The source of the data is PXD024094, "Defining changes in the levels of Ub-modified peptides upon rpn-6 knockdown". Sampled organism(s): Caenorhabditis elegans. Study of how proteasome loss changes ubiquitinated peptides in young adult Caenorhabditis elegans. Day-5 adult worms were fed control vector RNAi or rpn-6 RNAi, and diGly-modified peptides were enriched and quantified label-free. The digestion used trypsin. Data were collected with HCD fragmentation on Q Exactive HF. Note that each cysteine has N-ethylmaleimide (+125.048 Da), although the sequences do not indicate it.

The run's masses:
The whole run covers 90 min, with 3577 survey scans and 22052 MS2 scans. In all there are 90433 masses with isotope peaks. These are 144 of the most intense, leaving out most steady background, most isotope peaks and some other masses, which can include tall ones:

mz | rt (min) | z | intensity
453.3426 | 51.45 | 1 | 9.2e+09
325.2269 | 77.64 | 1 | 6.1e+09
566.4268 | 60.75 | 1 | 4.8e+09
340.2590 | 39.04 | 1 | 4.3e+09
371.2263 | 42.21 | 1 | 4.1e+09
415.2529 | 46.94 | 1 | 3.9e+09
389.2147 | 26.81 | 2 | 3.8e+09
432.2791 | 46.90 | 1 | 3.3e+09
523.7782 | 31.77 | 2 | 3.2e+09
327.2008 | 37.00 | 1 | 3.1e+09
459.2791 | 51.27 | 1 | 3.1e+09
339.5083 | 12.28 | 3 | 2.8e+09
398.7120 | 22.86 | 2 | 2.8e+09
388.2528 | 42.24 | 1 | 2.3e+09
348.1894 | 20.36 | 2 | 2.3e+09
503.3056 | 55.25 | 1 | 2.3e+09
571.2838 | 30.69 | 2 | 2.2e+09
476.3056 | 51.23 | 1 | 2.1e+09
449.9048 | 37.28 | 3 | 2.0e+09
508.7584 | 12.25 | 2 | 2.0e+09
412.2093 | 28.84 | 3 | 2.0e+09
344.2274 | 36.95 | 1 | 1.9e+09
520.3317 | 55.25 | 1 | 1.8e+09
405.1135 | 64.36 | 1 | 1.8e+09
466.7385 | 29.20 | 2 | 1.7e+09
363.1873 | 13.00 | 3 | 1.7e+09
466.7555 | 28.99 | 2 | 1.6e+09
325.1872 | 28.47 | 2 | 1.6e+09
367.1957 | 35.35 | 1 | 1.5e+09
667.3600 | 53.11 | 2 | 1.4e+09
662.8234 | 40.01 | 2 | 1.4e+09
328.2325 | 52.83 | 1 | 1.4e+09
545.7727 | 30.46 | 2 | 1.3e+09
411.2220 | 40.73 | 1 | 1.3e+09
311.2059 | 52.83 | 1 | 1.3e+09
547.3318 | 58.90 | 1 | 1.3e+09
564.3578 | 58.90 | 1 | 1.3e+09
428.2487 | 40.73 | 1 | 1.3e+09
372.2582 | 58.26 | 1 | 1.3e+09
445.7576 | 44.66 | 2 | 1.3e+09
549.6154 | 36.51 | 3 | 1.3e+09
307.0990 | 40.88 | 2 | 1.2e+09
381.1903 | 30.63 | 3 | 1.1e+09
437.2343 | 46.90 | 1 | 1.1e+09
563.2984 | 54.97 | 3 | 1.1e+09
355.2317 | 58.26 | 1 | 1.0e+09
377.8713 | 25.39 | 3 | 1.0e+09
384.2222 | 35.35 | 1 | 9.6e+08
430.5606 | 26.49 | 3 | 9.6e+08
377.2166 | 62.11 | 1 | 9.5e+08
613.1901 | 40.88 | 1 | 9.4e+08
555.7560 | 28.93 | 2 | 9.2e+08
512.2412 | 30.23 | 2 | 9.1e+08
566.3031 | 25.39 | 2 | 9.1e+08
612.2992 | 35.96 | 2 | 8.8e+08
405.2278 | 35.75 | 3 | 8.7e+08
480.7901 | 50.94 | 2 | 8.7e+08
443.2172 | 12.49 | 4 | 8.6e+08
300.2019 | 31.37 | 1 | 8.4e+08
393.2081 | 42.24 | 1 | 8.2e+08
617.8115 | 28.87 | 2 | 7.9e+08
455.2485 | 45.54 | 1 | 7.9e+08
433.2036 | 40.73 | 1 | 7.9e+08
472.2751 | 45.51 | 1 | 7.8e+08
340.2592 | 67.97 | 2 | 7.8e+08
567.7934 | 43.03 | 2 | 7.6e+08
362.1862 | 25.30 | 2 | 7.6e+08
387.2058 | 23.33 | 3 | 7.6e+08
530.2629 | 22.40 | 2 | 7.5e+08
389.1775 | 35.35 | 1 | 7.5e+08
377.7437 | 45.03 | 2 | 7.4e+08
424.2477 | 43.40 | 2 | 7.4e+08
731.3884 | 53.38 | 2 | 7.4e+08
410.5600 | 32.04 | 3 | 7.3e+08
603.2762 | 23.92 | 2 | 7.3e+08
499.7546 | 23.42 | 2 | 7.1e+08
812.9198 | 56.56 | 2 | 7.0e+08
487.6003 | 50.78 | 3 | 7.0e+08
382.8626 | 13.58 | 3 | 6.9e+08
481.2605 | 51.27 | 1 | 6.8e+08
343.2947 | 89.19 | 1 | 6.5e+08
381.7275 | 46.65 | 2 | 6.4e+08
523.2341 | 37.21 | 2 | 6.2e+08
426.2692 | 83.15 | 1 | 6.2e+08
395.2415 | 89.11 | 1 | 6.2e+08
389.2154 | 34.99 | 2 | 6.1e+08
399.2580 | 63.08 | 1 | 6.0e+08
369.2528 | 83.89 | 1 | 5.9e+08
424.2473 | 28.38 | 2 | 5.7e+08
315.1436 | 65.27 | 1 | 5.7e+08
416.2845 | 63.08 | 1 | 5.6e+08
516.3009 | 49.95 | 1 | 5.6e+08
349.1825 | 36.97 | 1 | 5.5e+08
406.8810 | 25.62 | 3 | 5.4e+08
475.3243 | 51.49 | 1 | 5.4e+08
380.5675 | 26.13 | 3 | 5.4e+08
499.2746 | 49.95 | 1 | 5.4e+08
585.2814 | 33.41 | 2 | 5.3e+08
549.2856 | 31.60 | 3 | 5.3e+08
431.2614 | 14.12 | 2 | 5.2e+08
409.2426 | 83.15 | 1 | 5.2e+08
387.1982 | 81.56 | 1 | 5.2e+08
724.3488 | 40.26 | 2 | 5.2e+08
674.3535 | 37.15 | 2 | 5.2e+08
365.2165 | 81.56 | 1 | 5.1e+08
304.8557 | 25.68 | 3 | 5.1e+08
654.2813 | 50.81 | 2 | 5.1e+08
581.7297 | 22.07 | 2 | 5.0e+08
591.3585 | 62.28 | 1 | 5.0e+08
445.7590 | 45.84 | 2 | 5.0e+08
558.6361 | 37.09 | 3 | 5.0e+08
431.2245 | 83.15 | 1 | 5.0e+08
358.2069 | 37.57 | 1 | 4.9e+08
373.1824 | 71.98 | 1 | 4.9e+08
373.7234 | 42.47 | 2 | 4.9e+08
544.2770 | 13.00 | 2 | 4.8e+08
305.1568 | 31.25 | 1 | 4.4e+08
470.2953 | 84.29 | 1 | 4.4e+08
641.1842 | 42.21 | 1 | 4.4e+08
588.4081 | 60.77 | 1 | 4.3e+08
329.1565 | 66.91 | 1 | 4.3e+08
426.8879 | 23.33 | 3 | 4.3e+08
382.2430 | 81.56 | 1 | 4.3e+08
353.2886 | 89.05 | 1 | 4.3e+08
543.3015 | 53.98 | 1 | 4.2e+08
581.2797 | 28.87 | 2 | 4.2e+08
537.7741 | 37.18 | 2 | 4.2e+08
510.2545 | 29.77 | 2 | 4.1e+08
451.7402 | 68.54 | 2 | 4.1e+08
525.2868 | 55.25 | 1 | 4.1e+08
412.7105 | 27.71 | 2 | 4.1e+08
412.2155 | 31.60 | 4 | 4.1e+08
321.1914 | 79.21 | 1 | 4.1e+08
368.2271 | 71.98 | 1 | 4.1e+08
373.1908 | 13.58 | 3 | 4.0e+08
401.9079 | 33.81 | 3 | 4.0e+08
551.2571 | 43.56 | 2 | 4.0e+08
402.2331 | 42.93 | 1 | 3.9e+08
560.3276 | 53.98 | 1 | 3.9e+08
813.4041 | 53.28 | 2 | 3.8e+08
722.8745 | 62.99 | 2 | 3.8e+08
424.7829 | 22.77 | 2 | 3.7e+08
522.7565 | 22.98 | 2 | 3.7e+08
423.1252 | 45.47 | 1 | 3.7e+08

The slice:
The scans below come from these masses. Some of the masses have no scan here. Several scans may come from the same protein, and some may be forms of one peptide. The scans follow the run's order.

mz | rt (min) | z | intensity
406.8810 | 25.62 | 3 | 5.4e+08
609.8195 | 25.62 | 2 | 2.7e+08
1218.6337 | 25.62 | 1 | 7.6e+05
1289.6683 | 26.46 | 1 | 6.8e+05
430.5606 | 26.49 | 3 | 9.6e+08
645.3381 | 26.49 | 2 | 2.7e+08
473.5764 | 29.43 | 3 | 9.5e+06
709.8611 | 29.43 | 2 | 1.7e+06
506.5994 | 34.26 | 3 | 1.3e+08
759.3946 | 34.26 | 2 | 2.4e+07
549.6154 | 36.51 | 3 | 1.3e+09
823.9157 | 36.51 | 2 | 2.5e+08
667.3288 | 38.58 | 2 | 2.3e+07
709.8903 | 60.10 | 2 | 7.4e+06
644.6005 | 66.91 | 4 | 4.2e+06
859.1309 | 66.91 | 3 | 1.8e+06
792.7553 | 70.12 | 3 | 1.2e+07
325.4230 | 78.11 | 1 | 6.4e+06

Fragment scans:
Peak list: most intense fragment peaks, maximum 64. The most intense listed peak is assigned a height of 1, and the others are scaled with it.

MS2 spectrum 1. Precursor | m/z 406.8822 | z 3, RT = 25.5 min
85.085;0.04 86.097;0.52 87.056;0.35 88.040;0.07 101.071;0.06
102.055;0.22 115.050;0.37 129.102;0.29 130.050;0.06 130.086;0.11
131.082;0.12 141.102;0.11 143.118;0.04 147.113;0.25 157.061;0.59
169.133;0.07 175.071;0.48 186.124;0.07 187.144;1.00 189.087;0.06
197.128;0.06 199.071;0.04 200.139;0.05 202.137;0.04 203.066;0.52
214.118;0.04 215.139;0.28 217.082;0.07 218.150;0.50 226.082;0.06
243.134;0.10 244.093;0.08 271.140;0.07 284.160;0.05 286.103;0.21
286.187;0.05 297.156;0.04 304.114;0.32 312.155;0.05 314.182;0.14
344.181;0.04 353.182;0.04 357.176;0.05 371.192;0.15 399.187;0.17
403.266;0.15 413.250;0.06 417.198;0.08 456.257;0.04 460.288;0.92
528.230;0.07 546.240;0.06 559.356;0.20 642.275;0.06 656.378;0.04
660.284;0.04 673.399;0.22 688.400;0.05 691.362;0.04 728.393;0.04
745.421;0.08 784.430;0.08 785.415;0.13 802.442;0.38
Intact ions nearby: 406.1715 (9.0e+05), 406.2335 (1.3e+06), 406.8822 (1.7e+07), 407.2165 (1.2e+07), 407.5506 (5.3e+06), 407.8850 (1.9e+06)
Marked peaks:
L/I immonium: 86.097
N immonium: 87.056
D immonium: 88.040
E immonium: 102.055
y1-H2O: 129.102
y1-NH3: 130.086
y1: 147.113
a2: 175.071
int. NV-CO: 186.124
int. TI-CO: 187.144
int. DT-CO: 189.087
int. TI-H2O: 197.128
int. DT-H2O: 199.071
y2-H2O: 200.139
b2: 203.066
int. NV: 214.118
int. TI: 215.139
int. DT: 217.082
y2: 218.150
int. EN-H2O: 226.082
int. IE: 243.134
int. EN: 244.093
b3-H2O: 286.103
int. K[GG]A-CO: 286.187
b3: 304.114
int. K[GG]A: 314.182
int. TIE: 344.181
int. IEN: 357.176
b4-H2O: 399.187
int. VK[GG]A: 413.250
b4: 417.198
int. NVK[GG]: 456.257
y3: 460.288
b5-H2O: 528.230
b5: 546.240
y4: 559.356
b6-H2O: 642.275
y5-NH3: 656.378
b6: 660.284
y5: 673.399
y6-H2O: 784.430
y6-NH3: 785.415
y6: 802.442
Possible peptides:
  SDTIENVK[GG]AK | 99%

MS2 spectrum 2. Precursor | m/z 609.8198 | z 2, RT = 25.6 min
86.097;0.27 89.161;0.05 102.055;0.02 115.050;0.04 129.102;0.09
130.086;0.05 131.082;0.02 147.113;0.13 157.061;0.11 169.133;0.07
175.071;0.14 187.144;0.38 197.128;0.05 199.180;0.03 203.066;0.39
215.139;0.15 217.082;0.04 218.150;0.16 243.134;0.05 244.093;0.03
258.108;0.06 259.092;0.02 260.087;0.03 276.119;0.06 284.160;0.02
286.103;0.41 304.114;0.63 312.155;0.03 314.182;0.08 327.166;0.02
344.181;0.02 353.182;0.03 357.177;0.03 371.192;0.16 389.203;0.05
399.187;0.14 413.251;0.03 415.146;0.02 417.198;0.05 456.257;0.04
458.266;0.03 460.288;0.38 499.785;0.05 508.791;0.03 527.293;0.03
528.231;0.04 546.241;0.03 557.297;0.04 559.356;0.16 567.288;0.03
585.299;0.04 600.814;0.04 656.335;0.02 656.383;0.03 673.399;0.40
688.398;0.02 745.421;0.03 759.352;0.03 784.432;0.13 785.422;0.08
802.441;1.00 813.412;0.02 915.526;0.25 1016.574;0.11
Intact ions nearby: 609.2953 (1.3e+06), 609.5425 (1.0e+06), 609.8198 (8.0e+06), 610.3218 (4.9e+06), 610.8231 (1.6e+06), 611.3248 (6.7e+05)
The same neutral mass as scan 1, in a different charge state and at about the same time. Shared peaks include that scan's b4, b5, y1, y2, y3, y4, y5 and y6.
Marked peaks:
L/I immonium: 86.097
E immonium: 102.055
y1-H2O: 129.102
y1-NH3: 130.086
y1: 147.113
a2: 175.071
int. TI-CO: 187.144
int. TI-H2O: 197.128
b2: 203.066
int. TI: 215.139
int. DT: 217.082
y2: 218.150
int. IE: 243.134
int. EN: 244.093
a3: 276.119
b3-H2O: 286.103
b3: 304.114
int. K[GG]A: 314.182
int. TIE: 344.181
int. IEN: 357.177
a4: 389.203
b4-H2O: 399.187
int. VK[GG]A: 413.251
b4: 417.198
int. NVK[GG]: 456.257
y7++: 458.266
y3: 460.288
y8-H2O++: 499.785
y8++: 508.791
int. NVK[GG]A: 527.293
b5-H2O: 528.231
b5: 546.241
y9-H2O++: 557.297
y4: 559.356
int. ENVK[GG]: 585.299
parent-H2O++: 600.814
y5: 673.399
b7: 759.352
y6-H2O: 784.432
y6-NH3: 785.422
y6: 802.441
y7: 915.526
y8: 1016.574
Possible peptides:
  SDTIENVK[GG]AK | 99%

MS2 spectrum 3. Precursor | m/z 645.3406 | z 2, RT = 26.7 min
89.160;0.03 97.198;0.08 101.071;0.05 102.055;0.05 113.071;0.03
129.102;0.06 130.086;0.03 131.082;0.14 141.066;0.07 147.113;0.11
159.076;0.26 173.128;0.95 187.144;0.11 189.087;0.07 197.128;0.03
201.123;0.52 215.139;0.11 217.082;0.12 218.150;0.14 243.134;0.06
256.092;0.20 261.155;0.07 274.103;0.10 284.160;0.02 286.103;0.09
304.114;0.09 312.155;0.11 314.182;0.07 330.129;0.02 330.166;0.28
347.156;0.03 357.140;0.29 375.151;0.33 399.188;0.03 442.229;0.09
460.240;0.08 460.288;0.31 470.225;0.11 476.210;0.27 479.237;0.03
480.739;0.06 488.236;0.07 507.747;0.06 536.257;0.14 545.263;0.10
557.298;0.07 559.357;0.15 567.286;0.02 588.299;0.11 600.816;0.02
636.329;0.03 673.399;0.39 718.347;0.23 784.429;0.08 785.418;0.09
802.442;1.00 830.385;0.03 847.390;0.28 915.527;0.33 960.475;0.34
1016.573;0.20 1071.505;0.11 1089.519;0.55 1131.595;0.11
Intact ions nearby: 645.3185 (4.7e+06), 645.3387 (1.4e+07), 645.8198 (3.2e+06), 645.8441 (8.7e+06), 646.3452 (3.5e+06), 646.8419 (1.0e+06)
Relative to scan 2, the neutral mass is about 71.04 Da heavier. Recurring here: scan 2's y1, y2, y3, y4, y5, y6, y7 and y8. Shifted by that mass: scan 2's b2 to 274.103 (b3 here), b3 to 375.151 (b4 here), b4 to 488.236 (b5 here), b7 to 830.385 (b8 here).
Marked peaks:
E immonium: 102.055
y1-H2O: 129.102
y1-NH3: 130.086
a2: 131.082
b2-H2O: 141.066
y1: 147.113
b2: 159.076
int. TI-CO: 187.144
int. DT-CO: 189.087
int. TI-H2O: 197.128
y2-NH3: 201.123
int. TI: 215.139
int. DT: 217.082
y2: 218.150
int. IE: 243.134
b3-H2O: 256.092
b3: 274.103
int. SDT-H2O: 286.103
int. SDT: 304.114
int. DTI-H2O: 312.155
int. K[GG]A: 314.182
int. DTI: 330.166
a4: 347.156
b4-H2O: 357.140
b4: 375.151
a5: 460.240
y3: 460.288
b5-H2O: 470.225
b5: 488.236
y9-H2O++: 557.298
y4: 559.357
y10-H2O++: 600.816
parent-H2O++: 636.329
y5: 673.399
y6-H2O: 784.429
y6-NH3: 785.418
y6: 802.442
b8: 830.385
y7: 915.527
y8: 1016.573
y9: 1131.595
Possible peptides:
  ASDTIENVK[GG]AK | 99%

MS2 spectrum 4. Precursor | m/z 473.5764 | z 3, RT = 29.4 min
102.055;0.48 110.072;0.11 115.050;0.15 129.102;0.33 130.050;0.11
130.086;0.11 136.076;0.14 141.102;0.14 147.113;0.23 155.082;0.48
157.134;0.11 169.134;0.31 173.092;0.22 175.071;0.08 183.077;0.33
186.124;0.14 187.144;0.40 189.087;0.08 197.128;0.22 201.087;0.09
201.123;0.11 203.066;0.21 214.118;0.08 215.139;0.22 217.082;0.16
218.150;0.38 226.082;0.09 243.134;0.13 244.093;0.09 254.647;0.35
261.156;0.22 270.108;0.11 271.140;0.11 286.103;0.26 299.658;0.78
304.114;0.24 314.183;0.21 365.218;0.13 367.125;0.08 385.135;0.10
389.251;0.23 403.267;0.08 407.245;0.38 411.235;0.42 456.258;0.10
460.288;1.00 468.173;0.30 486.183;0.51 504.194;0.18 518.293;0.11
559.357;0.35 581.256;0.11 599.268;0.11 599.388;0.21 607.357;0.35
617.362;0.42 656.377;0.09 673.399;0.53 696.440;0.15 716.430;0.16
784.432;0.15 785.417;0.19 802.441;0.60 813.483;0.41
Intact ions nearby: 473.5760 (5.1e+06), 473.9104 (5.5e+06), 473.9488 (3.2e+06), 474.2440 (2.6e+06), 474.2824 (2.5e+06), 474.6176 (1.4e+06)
Compared with scan 3, the neutral mass is about 129.04 Da heavier. Shared peaks include scan 3's y1, y2, y3, y4, y5 and y6. Moved by the same mass: that scan's b4 to 504.194 (b5 here).
Marked peaks:
a1: 102.055
y1-H2O: 129.102
y1-NH3: 130.086
y1: 147.113
a2: 173.092
b2-H2O: 183.077
b2: 201.087
y2-NH3: 201.123
y2: 218.150
b3-H2O: 270.108
int. SDT-H2O: 286.103
int. SDT: 304.114
b4-H2O: 385.135
int. NVK[GG]: 456.258
y3: 460.288
b5-H2O: 486.183
b5: 504.194
y4: 559.357
b6-H2O: 599.268
y5-NH3: 656.377
y5: 673.399
y6-H2O: 784.432
y6-NH3: 785.417
y6: 802.441
Possible peptides:
  EASDTIENVK[GG]AK | 99%

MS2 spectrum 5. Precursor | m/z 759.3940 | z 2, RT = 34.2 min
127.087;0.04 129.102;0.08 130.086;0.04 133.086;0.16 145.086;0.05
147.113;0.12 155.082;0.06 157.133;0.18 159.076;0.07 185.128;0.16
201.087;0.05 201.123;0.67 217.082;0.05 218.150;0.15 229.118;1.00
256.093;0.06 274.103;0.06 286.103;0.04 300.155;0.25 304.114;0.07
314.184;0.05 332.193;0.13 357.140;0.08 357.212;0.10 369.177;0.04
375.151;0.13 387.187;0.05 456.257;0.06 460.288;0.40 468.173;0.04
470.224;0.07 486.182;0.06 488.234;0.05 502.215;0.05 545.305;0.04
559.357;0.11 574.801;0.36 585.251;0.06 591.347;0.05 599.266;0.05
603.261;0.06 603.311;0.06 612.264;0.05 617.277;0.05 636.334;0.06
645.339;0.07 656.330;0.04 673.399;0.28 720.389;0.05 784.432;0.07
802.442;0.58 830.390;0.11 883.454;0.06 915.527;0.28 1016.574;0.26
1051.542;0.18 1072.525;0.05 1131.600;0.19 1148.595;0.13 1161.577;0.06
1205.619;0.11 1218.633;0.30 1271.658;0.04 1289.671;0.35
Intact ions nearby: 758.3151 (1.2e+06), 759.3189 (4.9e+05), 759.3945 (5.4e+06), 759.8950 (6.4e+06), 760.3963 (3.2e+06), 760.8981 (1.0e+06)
Compared with scan 4, the neutral mass is about 99.07 Da heavier. Shared peaks include that scan's y1, y2, y3, y4, y5 and y6. Moved by the same mass: scan 4's b2 to 300.155 (b3 here), b5 to 603.261 (b6 here).
Marked peaks:
y1-H2O: 129.102
y1-NH3: 130.086
y1: 147.113
int. AS: 159.076
int. EA: 201.087
a2: 201.123
int. DT: 217.082
y2: 218.150
b2: 229.118
int. ASD-H2O: 256.093
int. ASD: 274.103
int. SDT-H2O: 286.103
b3: 300.155
int. SDT: 304.114
int. K[GG]A: 314.184
b4-H2O: 369.177
int. ASDT: 375.151
b4: 387.187
int. NVK[GG]: 456.257
y3: 460.288
b5: 502.215
y4: 559.357
b6-H2O: 585.251
b6: 603.261
y11-H2O++: 636.334
y11++: 645.339
y5: 673.399
y6-H2O: 784.432
y6: 802.442
y7: 915.527
y8: 1016.574
y9: 1131.600
y10: 1218.633
y11-H2O: 1271.658
y11: 1289.671
Possible peptides:
  VEASDTIENVK[GG]AK | 99%

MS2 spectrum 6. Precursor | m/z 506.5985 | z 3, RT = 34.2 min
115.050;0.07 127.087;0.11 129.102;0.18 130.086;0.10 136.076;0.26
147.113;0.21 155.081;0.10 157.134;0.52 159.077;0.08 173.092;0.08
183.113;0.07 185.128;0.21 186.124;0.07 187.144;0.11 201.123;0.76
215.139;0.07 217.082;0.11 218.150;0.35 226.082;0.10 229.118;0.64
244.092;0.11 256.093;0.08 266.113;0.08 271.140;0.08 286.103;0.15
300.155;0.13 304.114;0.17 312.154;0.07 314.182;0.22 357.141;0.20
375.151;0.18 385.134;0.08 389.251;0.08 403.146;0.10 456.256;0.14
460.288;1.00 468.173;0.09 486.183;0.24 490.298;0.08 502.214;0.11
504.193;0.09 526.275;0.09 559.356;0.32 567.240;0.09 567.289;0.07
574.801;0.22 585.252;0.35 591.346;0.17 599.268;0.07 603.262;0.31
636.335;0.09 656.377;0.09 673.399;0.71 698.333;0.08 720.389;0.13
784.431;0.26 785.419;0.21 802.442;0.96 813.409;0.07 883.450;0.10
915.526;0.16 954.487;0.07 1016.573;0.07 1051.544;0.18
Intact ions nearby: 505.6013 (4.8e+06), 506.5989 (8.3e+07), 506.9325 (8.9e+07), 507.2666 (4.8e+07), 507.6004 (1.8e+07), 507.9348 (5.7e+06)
Same neutral mass as scan 5, in a different charge state and at about the same time. The peaks in common include scan 5's y1, y2, y3, y4, y5, y6, y7 and y8.
Marked peaks:
y1-H2O: 129.102
y1-NH3: 130.086
y1: 147.113
int. AS: 159.077
int. TI-CO: 187.144
a2: 201.123
int. TI: 215.139
int. DT: 217.082
y2: 218.150
int. EN-H2O: 226.082
b2: 229.118
int. EN: 244.092
int. SDT-H2O: 286.103
b3: 300.155
int. SDT: 304.114
int. K[GG]A: 314.182
int. ASDT: 375.151
int. EASD: 403.146
int. NVK[GG]: 456.256
y3: 460.288
b5: 502.214
y4: 559.356
b6-H2O: 585.252
b6: 603.262
y11-H2O++: 636.335
y5-NH3: 656.377
y5: 673.399
b7-H2O: 698.333
y6-H2O: 784.431
y6-NH3: 785.419
y6: 802.442
y7: 915.526
y8: 1016.573
Possible peptides:
  VEASDTIENVK[GG]AK | 99%

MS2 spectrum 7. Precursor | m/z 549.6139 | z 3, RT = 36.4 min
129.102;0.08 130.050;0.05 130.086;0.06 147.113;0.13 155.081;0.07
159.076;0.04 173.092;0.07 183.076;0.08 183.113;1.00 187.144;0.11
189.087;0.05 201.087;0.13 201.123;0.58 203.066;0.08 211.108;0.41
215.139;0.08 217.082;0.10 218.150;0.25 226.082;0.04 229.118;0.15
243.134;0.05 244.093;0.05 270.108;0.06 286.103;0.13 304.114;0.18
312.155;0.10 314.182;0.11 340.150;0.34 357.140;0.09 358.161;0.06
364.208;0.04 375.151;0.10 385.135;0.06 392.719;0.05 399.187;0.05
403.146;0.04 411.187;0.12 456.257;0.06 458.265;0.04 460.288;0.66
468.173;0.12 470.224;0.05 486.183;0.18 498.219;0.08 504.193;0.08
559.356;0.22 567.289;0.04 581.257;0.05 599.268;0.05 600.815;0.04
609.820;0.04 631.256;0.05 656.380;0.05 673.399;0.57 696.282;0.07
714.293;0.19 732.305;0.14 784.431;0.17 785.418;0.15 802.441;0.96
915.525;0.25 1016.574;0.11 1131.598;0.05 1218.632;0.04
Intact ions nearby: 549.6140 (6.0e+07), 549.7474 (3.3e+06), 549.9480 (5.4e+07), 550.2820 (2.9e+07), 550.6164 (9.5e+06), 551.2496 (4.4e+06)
Against scan 6, the neutral mass is about 129.05 Da heavier. Shared peaks include scan 6's y1, y2, y3, y4, y5, y6, y7 and y8. Moved by the same mass: scan 6's b2 to 358.161 (b3 here), b5 to 631.256 (b6 here), b6 to 732.305 (b7 here).
Marked peaks:
y1-H2O: 129.102
y1-NH3: 130.086
y1: 147.113
int. AS: 159.076
int. EA-CO: 173.092
int. EA-H2O: 183.076
int. TI-CO: 187.144
int. DT-CO: 189.087
int. EA: 201.087
a2: 201.123
int. SD: 203.066
b2-H2O: 211.108
int. TI: 215.139
int. DT: 217.082
y2: 218.150
int. EN-H2O: 226.082
b2: 229.118
int. IE: 243.134
int. EN: 244.093
int. SDT-H2O: 286.103
int. SDT: 304.114
int. K[GG]A: 314.182
b3-H2O: 340.150
b3: 358.161
int. ASDT: 375.151
y6-H2O++: 392.719
int. EASD: 403.146
b4-H2O: 411.187
int. NVK[GG]: 456.257
y7++: 458.265
y3: 460.288
b5-H2O: 498.219
y4: 559.356
y10-H2O++: 600.815
y10++: 609.820
b6: 631.256
y5: 673.399
b7-H2O: 714.293
b7: 732.305
y6-H2O: 784.431
y6-NH3: 785.418
y6: 802.441
y7: 915.525
y8: 1016.574
y9: 1131.598
y10: 1218.632
Possible peptides:
  EVEASDTIENVK[GG]AK | 99%

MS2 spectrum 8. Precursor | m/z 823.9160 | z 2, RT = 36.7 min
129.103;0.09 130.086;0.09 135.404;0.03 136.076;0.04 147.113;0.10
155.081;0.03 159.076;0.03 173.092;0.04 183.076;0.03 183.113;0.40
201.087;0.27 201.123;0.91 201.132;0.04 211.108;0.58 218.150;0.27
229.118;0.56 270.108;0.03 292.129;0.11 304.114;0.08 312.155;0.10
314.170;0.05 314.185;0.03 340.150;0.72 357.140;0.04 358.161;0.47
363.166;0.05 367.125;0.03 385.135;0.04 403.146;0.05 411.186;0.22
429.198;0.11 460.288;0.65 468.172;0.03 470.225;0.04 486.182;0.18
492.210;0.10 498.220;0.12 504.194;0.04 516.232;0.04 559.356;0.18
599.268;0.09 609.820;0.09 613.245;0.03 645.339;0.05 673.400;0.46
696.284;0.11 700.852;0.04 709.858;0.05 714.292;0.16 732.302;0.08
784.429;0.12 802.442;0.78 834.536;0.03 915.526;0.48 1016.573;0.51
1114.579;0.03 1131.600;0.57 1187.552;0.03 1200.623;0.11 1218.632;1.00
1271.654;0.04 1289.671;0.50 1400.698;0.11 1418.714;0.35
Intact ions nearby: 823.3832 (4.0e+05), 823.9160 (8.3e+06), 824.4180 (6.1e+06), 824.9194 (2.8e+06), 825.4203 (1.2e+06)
The same neutral mass as scan 7, in a different charge state and at about the same time. Recurring here: that scan's y4, y5, y6, y7, y8, y9, y10 and y10++.
Marked peaks:
y1-H2O: 129.103
y1-NH3: 130.086
y1: 147.113
int. AS: 159.076
int. EA-CO: 173.092
int. EA-H2O: 183.076
int. EA: 201.087
a2: 201.123
b2-H2O: 211.108
y2: 218.150
b2: 229.118
int. SDT: 304.114
b3-H2O: 340.150
b3: 358.161
int. EASD: 403.146
b4-H2O: 411.186
b4: 429.198
y3: 460.288
b5-H2O: 498.220
b5: 516.232
y4: 559.356
y10++: 609.820
b6-H2O: 613.245
y11++: 645.339
y5: 673.400
y12-H2O++: 700.852
y12++: 709.858
b7-H2O: 714.292
b7: 732.302
y6-H2O: 784.429
y6: 802.442
y7: 915.526
y8: 1016.573
y9-NH3: 1114.579
y9: 1131.600
b11: 1187.552
y10-H2O: 1200.623
y10: 1218.632
y11-H2O: 1271.654
y11: 1289.671
y12-H2O: 1400.698
y12: 1418.714
Possible peptides:
  EVEASDTIENVK[GG]AK | 99%

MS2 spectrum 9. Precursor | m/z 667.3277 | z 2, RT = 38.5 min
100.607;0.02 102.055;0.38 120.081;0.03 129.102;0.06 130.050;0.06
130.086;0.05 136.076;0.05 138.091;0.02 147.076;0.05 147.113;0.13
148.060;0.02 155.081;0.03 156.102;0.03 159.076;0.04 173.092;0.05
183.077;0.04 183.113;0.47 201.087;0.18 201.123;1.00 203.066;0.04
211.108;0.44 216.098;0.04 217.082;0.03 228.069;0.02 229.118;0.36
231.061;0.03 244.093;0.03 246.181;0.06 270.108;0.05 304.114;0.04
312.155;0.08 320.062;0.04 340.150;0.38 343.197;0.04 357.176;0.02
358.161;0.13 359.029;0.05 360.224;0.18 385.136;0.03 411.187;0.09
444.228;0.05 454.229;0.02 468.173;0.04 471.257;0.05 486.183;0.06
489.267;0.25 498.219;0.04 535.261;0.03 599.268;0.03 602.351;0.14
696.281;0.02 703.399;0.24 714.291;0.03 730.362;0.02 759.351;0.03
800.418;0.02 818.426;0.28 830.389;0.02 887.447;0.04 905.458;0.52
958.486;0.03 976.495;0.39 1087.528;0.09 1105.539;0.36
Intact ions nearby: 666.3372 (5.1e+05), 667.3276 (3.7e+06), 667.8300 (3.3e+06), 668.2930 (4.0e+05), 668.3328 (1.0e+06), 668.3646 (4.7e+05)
Relative to scan 8, this peptide measures about 313.18 Da lighter. The peaks in common include that scan's b2, b3 and y1. Moved by the same mass: that scan's y4 to 246.181 (y2 here), y5 to 360.224 (y3 here), y6 to 489.267 (y4 here), y7 to 602.351 (y5 here), y8 to 703.399 (y6 here).
Marked peaks:
a1: 102.055
y1-H2O: 129.102
y1-NH3: 130.086
y1: 147.113
int. AS: 159.076
int. EA-CO: 173.092
int. EA-H2O: 183.077
int. EA: 201.087
a2: 201.123
int. SD: 203.066
b2-H2O: 211.108
int. EN-CO: 216.098
int. DT: 217.082
b2: 229.118
int. EN: 244.093
y2: 246.181
int. SDT: 304.114
b3-H2O: 340.150
y3-NH3: 343.197
int. IEN: 357.176
b3: 358.161
y3: 360.224
b4-H2O: 411.187
y8-H2O++: 444.228
y4-H2O: 471.257
y4: 489.267
b5-H2O: 498.219
y5: 602.351
y6: 703.399
b7-H2O: 714.291
y7-H2O: 800.418
y7: 818.426
y8-H2O: 887.447
y8: 905.458
y9-H2O: 958.486
y9: 976.495
y10-H2O: 1087.528
y10: 1105.539
Possible peptides:
  EVEASDTIENVK | 99%

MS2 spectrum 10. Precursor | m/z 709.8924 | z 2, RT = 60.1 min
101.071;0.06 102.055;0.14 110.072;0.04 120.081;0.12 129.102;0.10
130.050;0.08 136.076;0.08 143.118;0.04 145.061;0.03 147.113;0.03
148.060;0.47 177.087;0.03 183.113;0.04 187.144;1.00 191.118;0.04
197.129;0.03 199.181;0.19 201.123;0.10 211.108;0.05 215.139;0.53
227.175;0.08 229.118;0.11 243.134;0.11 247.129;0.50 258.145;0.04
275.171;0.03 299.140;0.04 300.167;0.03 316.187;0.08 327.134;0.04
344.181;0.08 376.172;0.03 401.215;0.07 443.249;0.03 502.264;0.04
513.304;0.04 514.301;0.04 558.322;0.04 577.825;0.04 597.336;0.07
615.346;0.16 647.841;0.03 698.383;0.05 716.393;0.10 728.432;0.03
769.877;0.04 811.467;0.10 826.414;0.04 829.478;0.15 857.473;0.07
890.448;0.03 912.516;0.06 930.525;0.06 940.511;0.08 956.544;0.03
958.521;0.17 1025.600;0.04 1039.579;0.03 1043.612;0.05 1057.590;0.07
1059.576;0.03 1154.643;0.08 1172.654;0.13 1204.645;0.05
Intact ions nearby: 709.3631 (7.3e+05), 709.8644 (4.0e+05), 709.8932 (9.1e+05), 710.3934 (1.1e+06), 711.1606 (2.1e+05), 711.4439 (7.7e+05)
Marked peaks:
E immonium: 102.055
y1-H2O: 130.050
y1: 148.060
a2: 187.144
b2-H2O: 197.129
b2: 215.139
y2-H2O: 229.118
int. LE: 243.134
y2: 247.129
int. GK[GG]: 300.167
b3: 316.187
int. TLE: 344.181
y3: 376.172
int. TGK[GG]: 401.215
int. TLEV: 443.249
int. TGK[GG]T: 502.264
b9-H2O++: 513.304
int. LTGK[GG]: 514.301
int. K[GG]TIT: 558.322
b10-H2O++: 577.825
b5-H2O: 597.336
b5: 615.346
b6-H2O: 698.383
b6: 716.393
b7-H2O: 811.467
b7: 829.478
b8-H2O: 912.516
b8: 930.525
b9-H2O: 1025.600
b9: 1043.612
b10-H2O: 1154.643
b10: 1172.654
y10: 1204.645
Possible peptides:
  TLTGK[GG]TITLEVE | 99%

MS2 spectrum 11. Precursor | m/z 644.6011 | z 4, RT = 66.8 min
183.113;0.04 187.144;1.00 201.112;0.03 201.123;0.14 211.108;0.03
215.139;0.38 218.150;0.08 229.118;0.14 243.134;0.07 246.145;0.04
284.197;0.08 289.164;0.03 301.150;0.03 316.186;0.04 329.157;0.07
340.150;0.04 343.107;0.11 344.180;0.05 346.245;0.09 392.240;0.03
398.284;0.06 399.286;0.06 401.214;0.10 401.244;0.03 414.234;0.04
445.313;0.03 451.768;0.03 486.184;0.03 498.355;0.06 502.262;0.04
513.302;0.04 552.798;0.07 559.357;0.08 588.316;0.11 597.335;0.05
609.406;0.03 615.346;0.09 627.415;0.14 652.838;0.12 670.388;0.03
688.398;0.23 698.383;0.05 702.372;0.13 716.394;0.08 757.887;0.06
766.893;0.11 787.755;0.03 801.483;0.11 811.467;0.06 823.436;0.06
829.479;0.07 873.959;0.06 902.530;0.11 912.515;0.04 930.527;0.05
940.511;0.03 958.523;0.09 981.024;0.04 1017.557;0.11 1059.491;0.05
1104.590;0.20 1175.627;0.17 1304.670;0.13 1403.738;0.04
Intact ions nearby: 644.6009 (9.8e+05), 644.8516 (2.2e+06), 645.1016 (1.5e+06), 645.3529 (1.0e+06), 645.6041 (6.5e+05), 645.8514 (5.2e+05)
Against scan 10, this peptide measures about 1156.61 Da heavier. Recurring here: that scan's b2, b3, b5, b6, b7 and b8. Moved by the same mass: scan 10's y1 to 1304.670 (y12 here), y2 to 1403.738 (y13 here).
Marked peaks:
a2: 187.144
y2-NH3: 201.123
int. EV-H2O: 211.108
b2: 215.139
y2: 218.150
int. EV: 229.118
int. LE: 243.134
b3: 316.186
int. TLE: 344.180
y3: 346.245
y7-H2O++: 392.240
int. TGK[GG]: 401.214
y7++: 401.244
y4: 445.313
y8++: 451.768
int. TGK[GG]T: 502.262
b9-H2O++: 513.302
y10++: 552.798
y5: 559.357
y11++: 588.316
b5-H2O: 597.335
b5: 615.346
y12++: 652.838
y6-H2O: 670.388
y6: 688.398
b6-H2O: 698.383
y13++: 702.372
b6: 716.394
y14-H2O++: 757.887
y14++: 766.893
y21+++: 787.755
y7: 801.483
b7-H2O: 811.467
y15++: 823.436
b7: 829.479
y16++: 873.959
y8: 902.530
b8-H2O: 912.515
b8: 930.527
y18++: 981.024
y9: 1017.557
y10: 1104.590
y11: 1175.627
y12: 1304.670
y13: 1403.738
Possible peptides:
  TLTGK[GG]TITLEVEASDTIENVKAK | 99%

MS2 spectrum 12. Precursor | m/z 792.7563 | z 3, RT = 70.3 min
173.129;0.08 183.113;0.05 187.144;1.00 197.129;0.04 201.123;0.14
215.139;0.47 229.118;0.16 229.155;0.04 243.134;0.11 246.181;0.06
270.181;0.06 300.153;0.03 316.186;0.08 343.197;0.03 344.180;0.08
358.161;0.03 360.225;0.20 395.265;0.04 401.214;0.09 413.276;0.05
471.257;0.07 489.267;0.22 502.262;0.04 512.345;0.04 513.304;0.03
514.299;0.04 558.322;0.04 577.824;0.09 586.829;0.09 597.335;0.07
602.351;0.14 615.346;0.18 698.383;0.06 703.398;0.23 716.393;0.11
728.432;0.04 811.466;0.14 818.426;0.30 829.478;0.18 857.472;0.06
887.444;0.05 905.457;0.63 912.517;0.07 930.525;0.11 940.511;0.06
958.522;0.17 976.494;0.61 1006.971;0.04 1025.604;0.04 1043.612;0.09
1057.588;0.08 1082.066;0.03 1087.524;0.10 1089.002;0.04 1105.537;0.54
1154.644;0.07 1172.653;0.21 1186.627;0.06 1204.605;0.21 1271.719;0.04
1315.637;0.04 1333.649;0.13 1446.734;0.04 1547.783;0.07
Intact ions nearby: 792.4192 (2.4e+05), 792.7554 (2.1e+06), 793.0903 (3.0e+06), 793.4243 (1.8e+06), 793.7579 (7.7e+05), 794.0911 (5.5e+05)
Relative to scan 11, the neutral mass is about 199.13 Da lighter. The peaks in common include scan 11's b2, b3, b5, b6, b7 and b8. Moved by the same mass: that scan's y4 to 246.181 (y2 here), y5 to 360.225 (y3 here), y6 to 489.267 (y4 here), y7 to 602.351 (y5 here), y8 to 703.398 (y6 here).
Marked peaks:
a2: 187.144
b2-H2O: 197.129
int. EV-CO: 201.123
b2: 215.139
int. EV: 229.118
y2-NH3: 229.155
int. LE: 243.134
y2: 246.181
int. VEA: 300.153
b3: 316.186
y3-NH3: 343.197
int. TLE: 344.180
int. EVE: 358.161
y3: 360.225
int. TGK[GG]: 401.214
y4-H2O: 471.257
y4: 489.267
int. TGK[GG]T: 502.262
b9-H2O++: 513.304
int. LTGK[GG]: 514.299
int. K[GG]TIT: 558.322
b10-H2O++: 577.824
b10++: 586.829
b5-H2O: 597.335
y5: 602.351
b5: 615.346
b6-H2O: 698.383
y6: 703.398
b6: 716.393
b7-H2O: 811.466
y7: 818.426
b7: 829.478
y8-H2O: 887.444
y8: 905.457
b8-H2O: 912.517
b8: 930.525
y9: 976.494
b9-H2O: 1025.604
b9: 1043.612
y10-H2O: 1087.524
y10: 1105.537
b10-H2O: 1154.644
b10: 1172.653
y11: 1204.605
b11: 1271.719
y12-H2O: 1315.637
y12: 1333.649
y13: 1446.734
y14: 1547.783
Possible peptides:
  TLTGK[GG]TITLEVEASDTIENVK | 99%

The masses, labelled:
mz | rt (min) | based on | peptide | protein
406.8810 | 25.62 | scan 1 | SDTIENVK[GG]AK | ubq-1 (or a close relative)
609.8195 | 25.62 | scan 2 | SDTIENVK[GG]AK | ubq-1 (or a close relative)
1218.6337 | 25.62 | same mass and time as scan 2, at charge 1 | SDTIENVK[GG]AK | ubq-1 (or a close relative)
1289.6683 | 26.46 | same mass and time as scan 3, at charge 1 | ASDTIENVK[GG]AK | ubq-1 (or a close relative)
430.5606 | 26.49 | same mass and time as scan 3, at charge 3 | ASDTIENVK[GG]AK | ubq-1 (or a close relative)
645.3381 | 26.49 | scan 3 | ASDTIENVK[GG]AK | ubq-1 (or a close relative)
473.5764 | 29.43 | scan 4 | EASDTIENVK[GG]AK | ubq-1 (or a close relative)
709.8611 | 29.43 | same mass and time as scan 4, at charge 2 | EASDTIENVK[GG]AK | ubq-1 (or a close relative)
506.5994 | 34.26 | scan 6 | VEASDTIENVK[GG]AK | ubq-1 (or a close relative)
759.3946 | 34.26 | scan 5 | VEASDTIENVK[GG]AK | ubq-1 (or a close relative)
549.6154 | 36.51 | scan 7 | EVEASDTIENVK[GG]AK | ubq-1 (or a close relative)
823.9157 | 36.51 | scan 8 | EVEASDTIENVK[GG]AK | ubq-1 (or a close relative)
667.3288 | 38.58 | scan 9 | EVEASDTIENVK | ubq-1 (or a close relative)
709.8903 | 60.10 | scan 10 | TLTGK[GG]TITLEVE | ubq-1 (or a close relative)
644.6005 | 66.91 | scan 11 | TLTGK[GG]TITLEVEASDTIENVKAK | ubq-1 (or a close relative)
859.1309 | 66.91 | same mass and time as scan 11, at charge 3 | TLTGK[GG]TITLEVEASDTIENVKAK | ubq-1 (or a close relative)
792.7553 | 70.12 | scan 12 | TLTGK[GG]TITLEVEASDTIENVK | ubq-1 (or a close relative)
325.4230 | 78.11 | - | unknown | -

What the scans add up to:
- Scans 1, 2, 3, 4, 5, 6, 7, 8, 9, 10, 11 and 12: 9 peptides of Polyubiquitin-A (ubq-1, P0CG71). These scans cover residues 7-29 of its 838 residues. Each could also come from a close relative.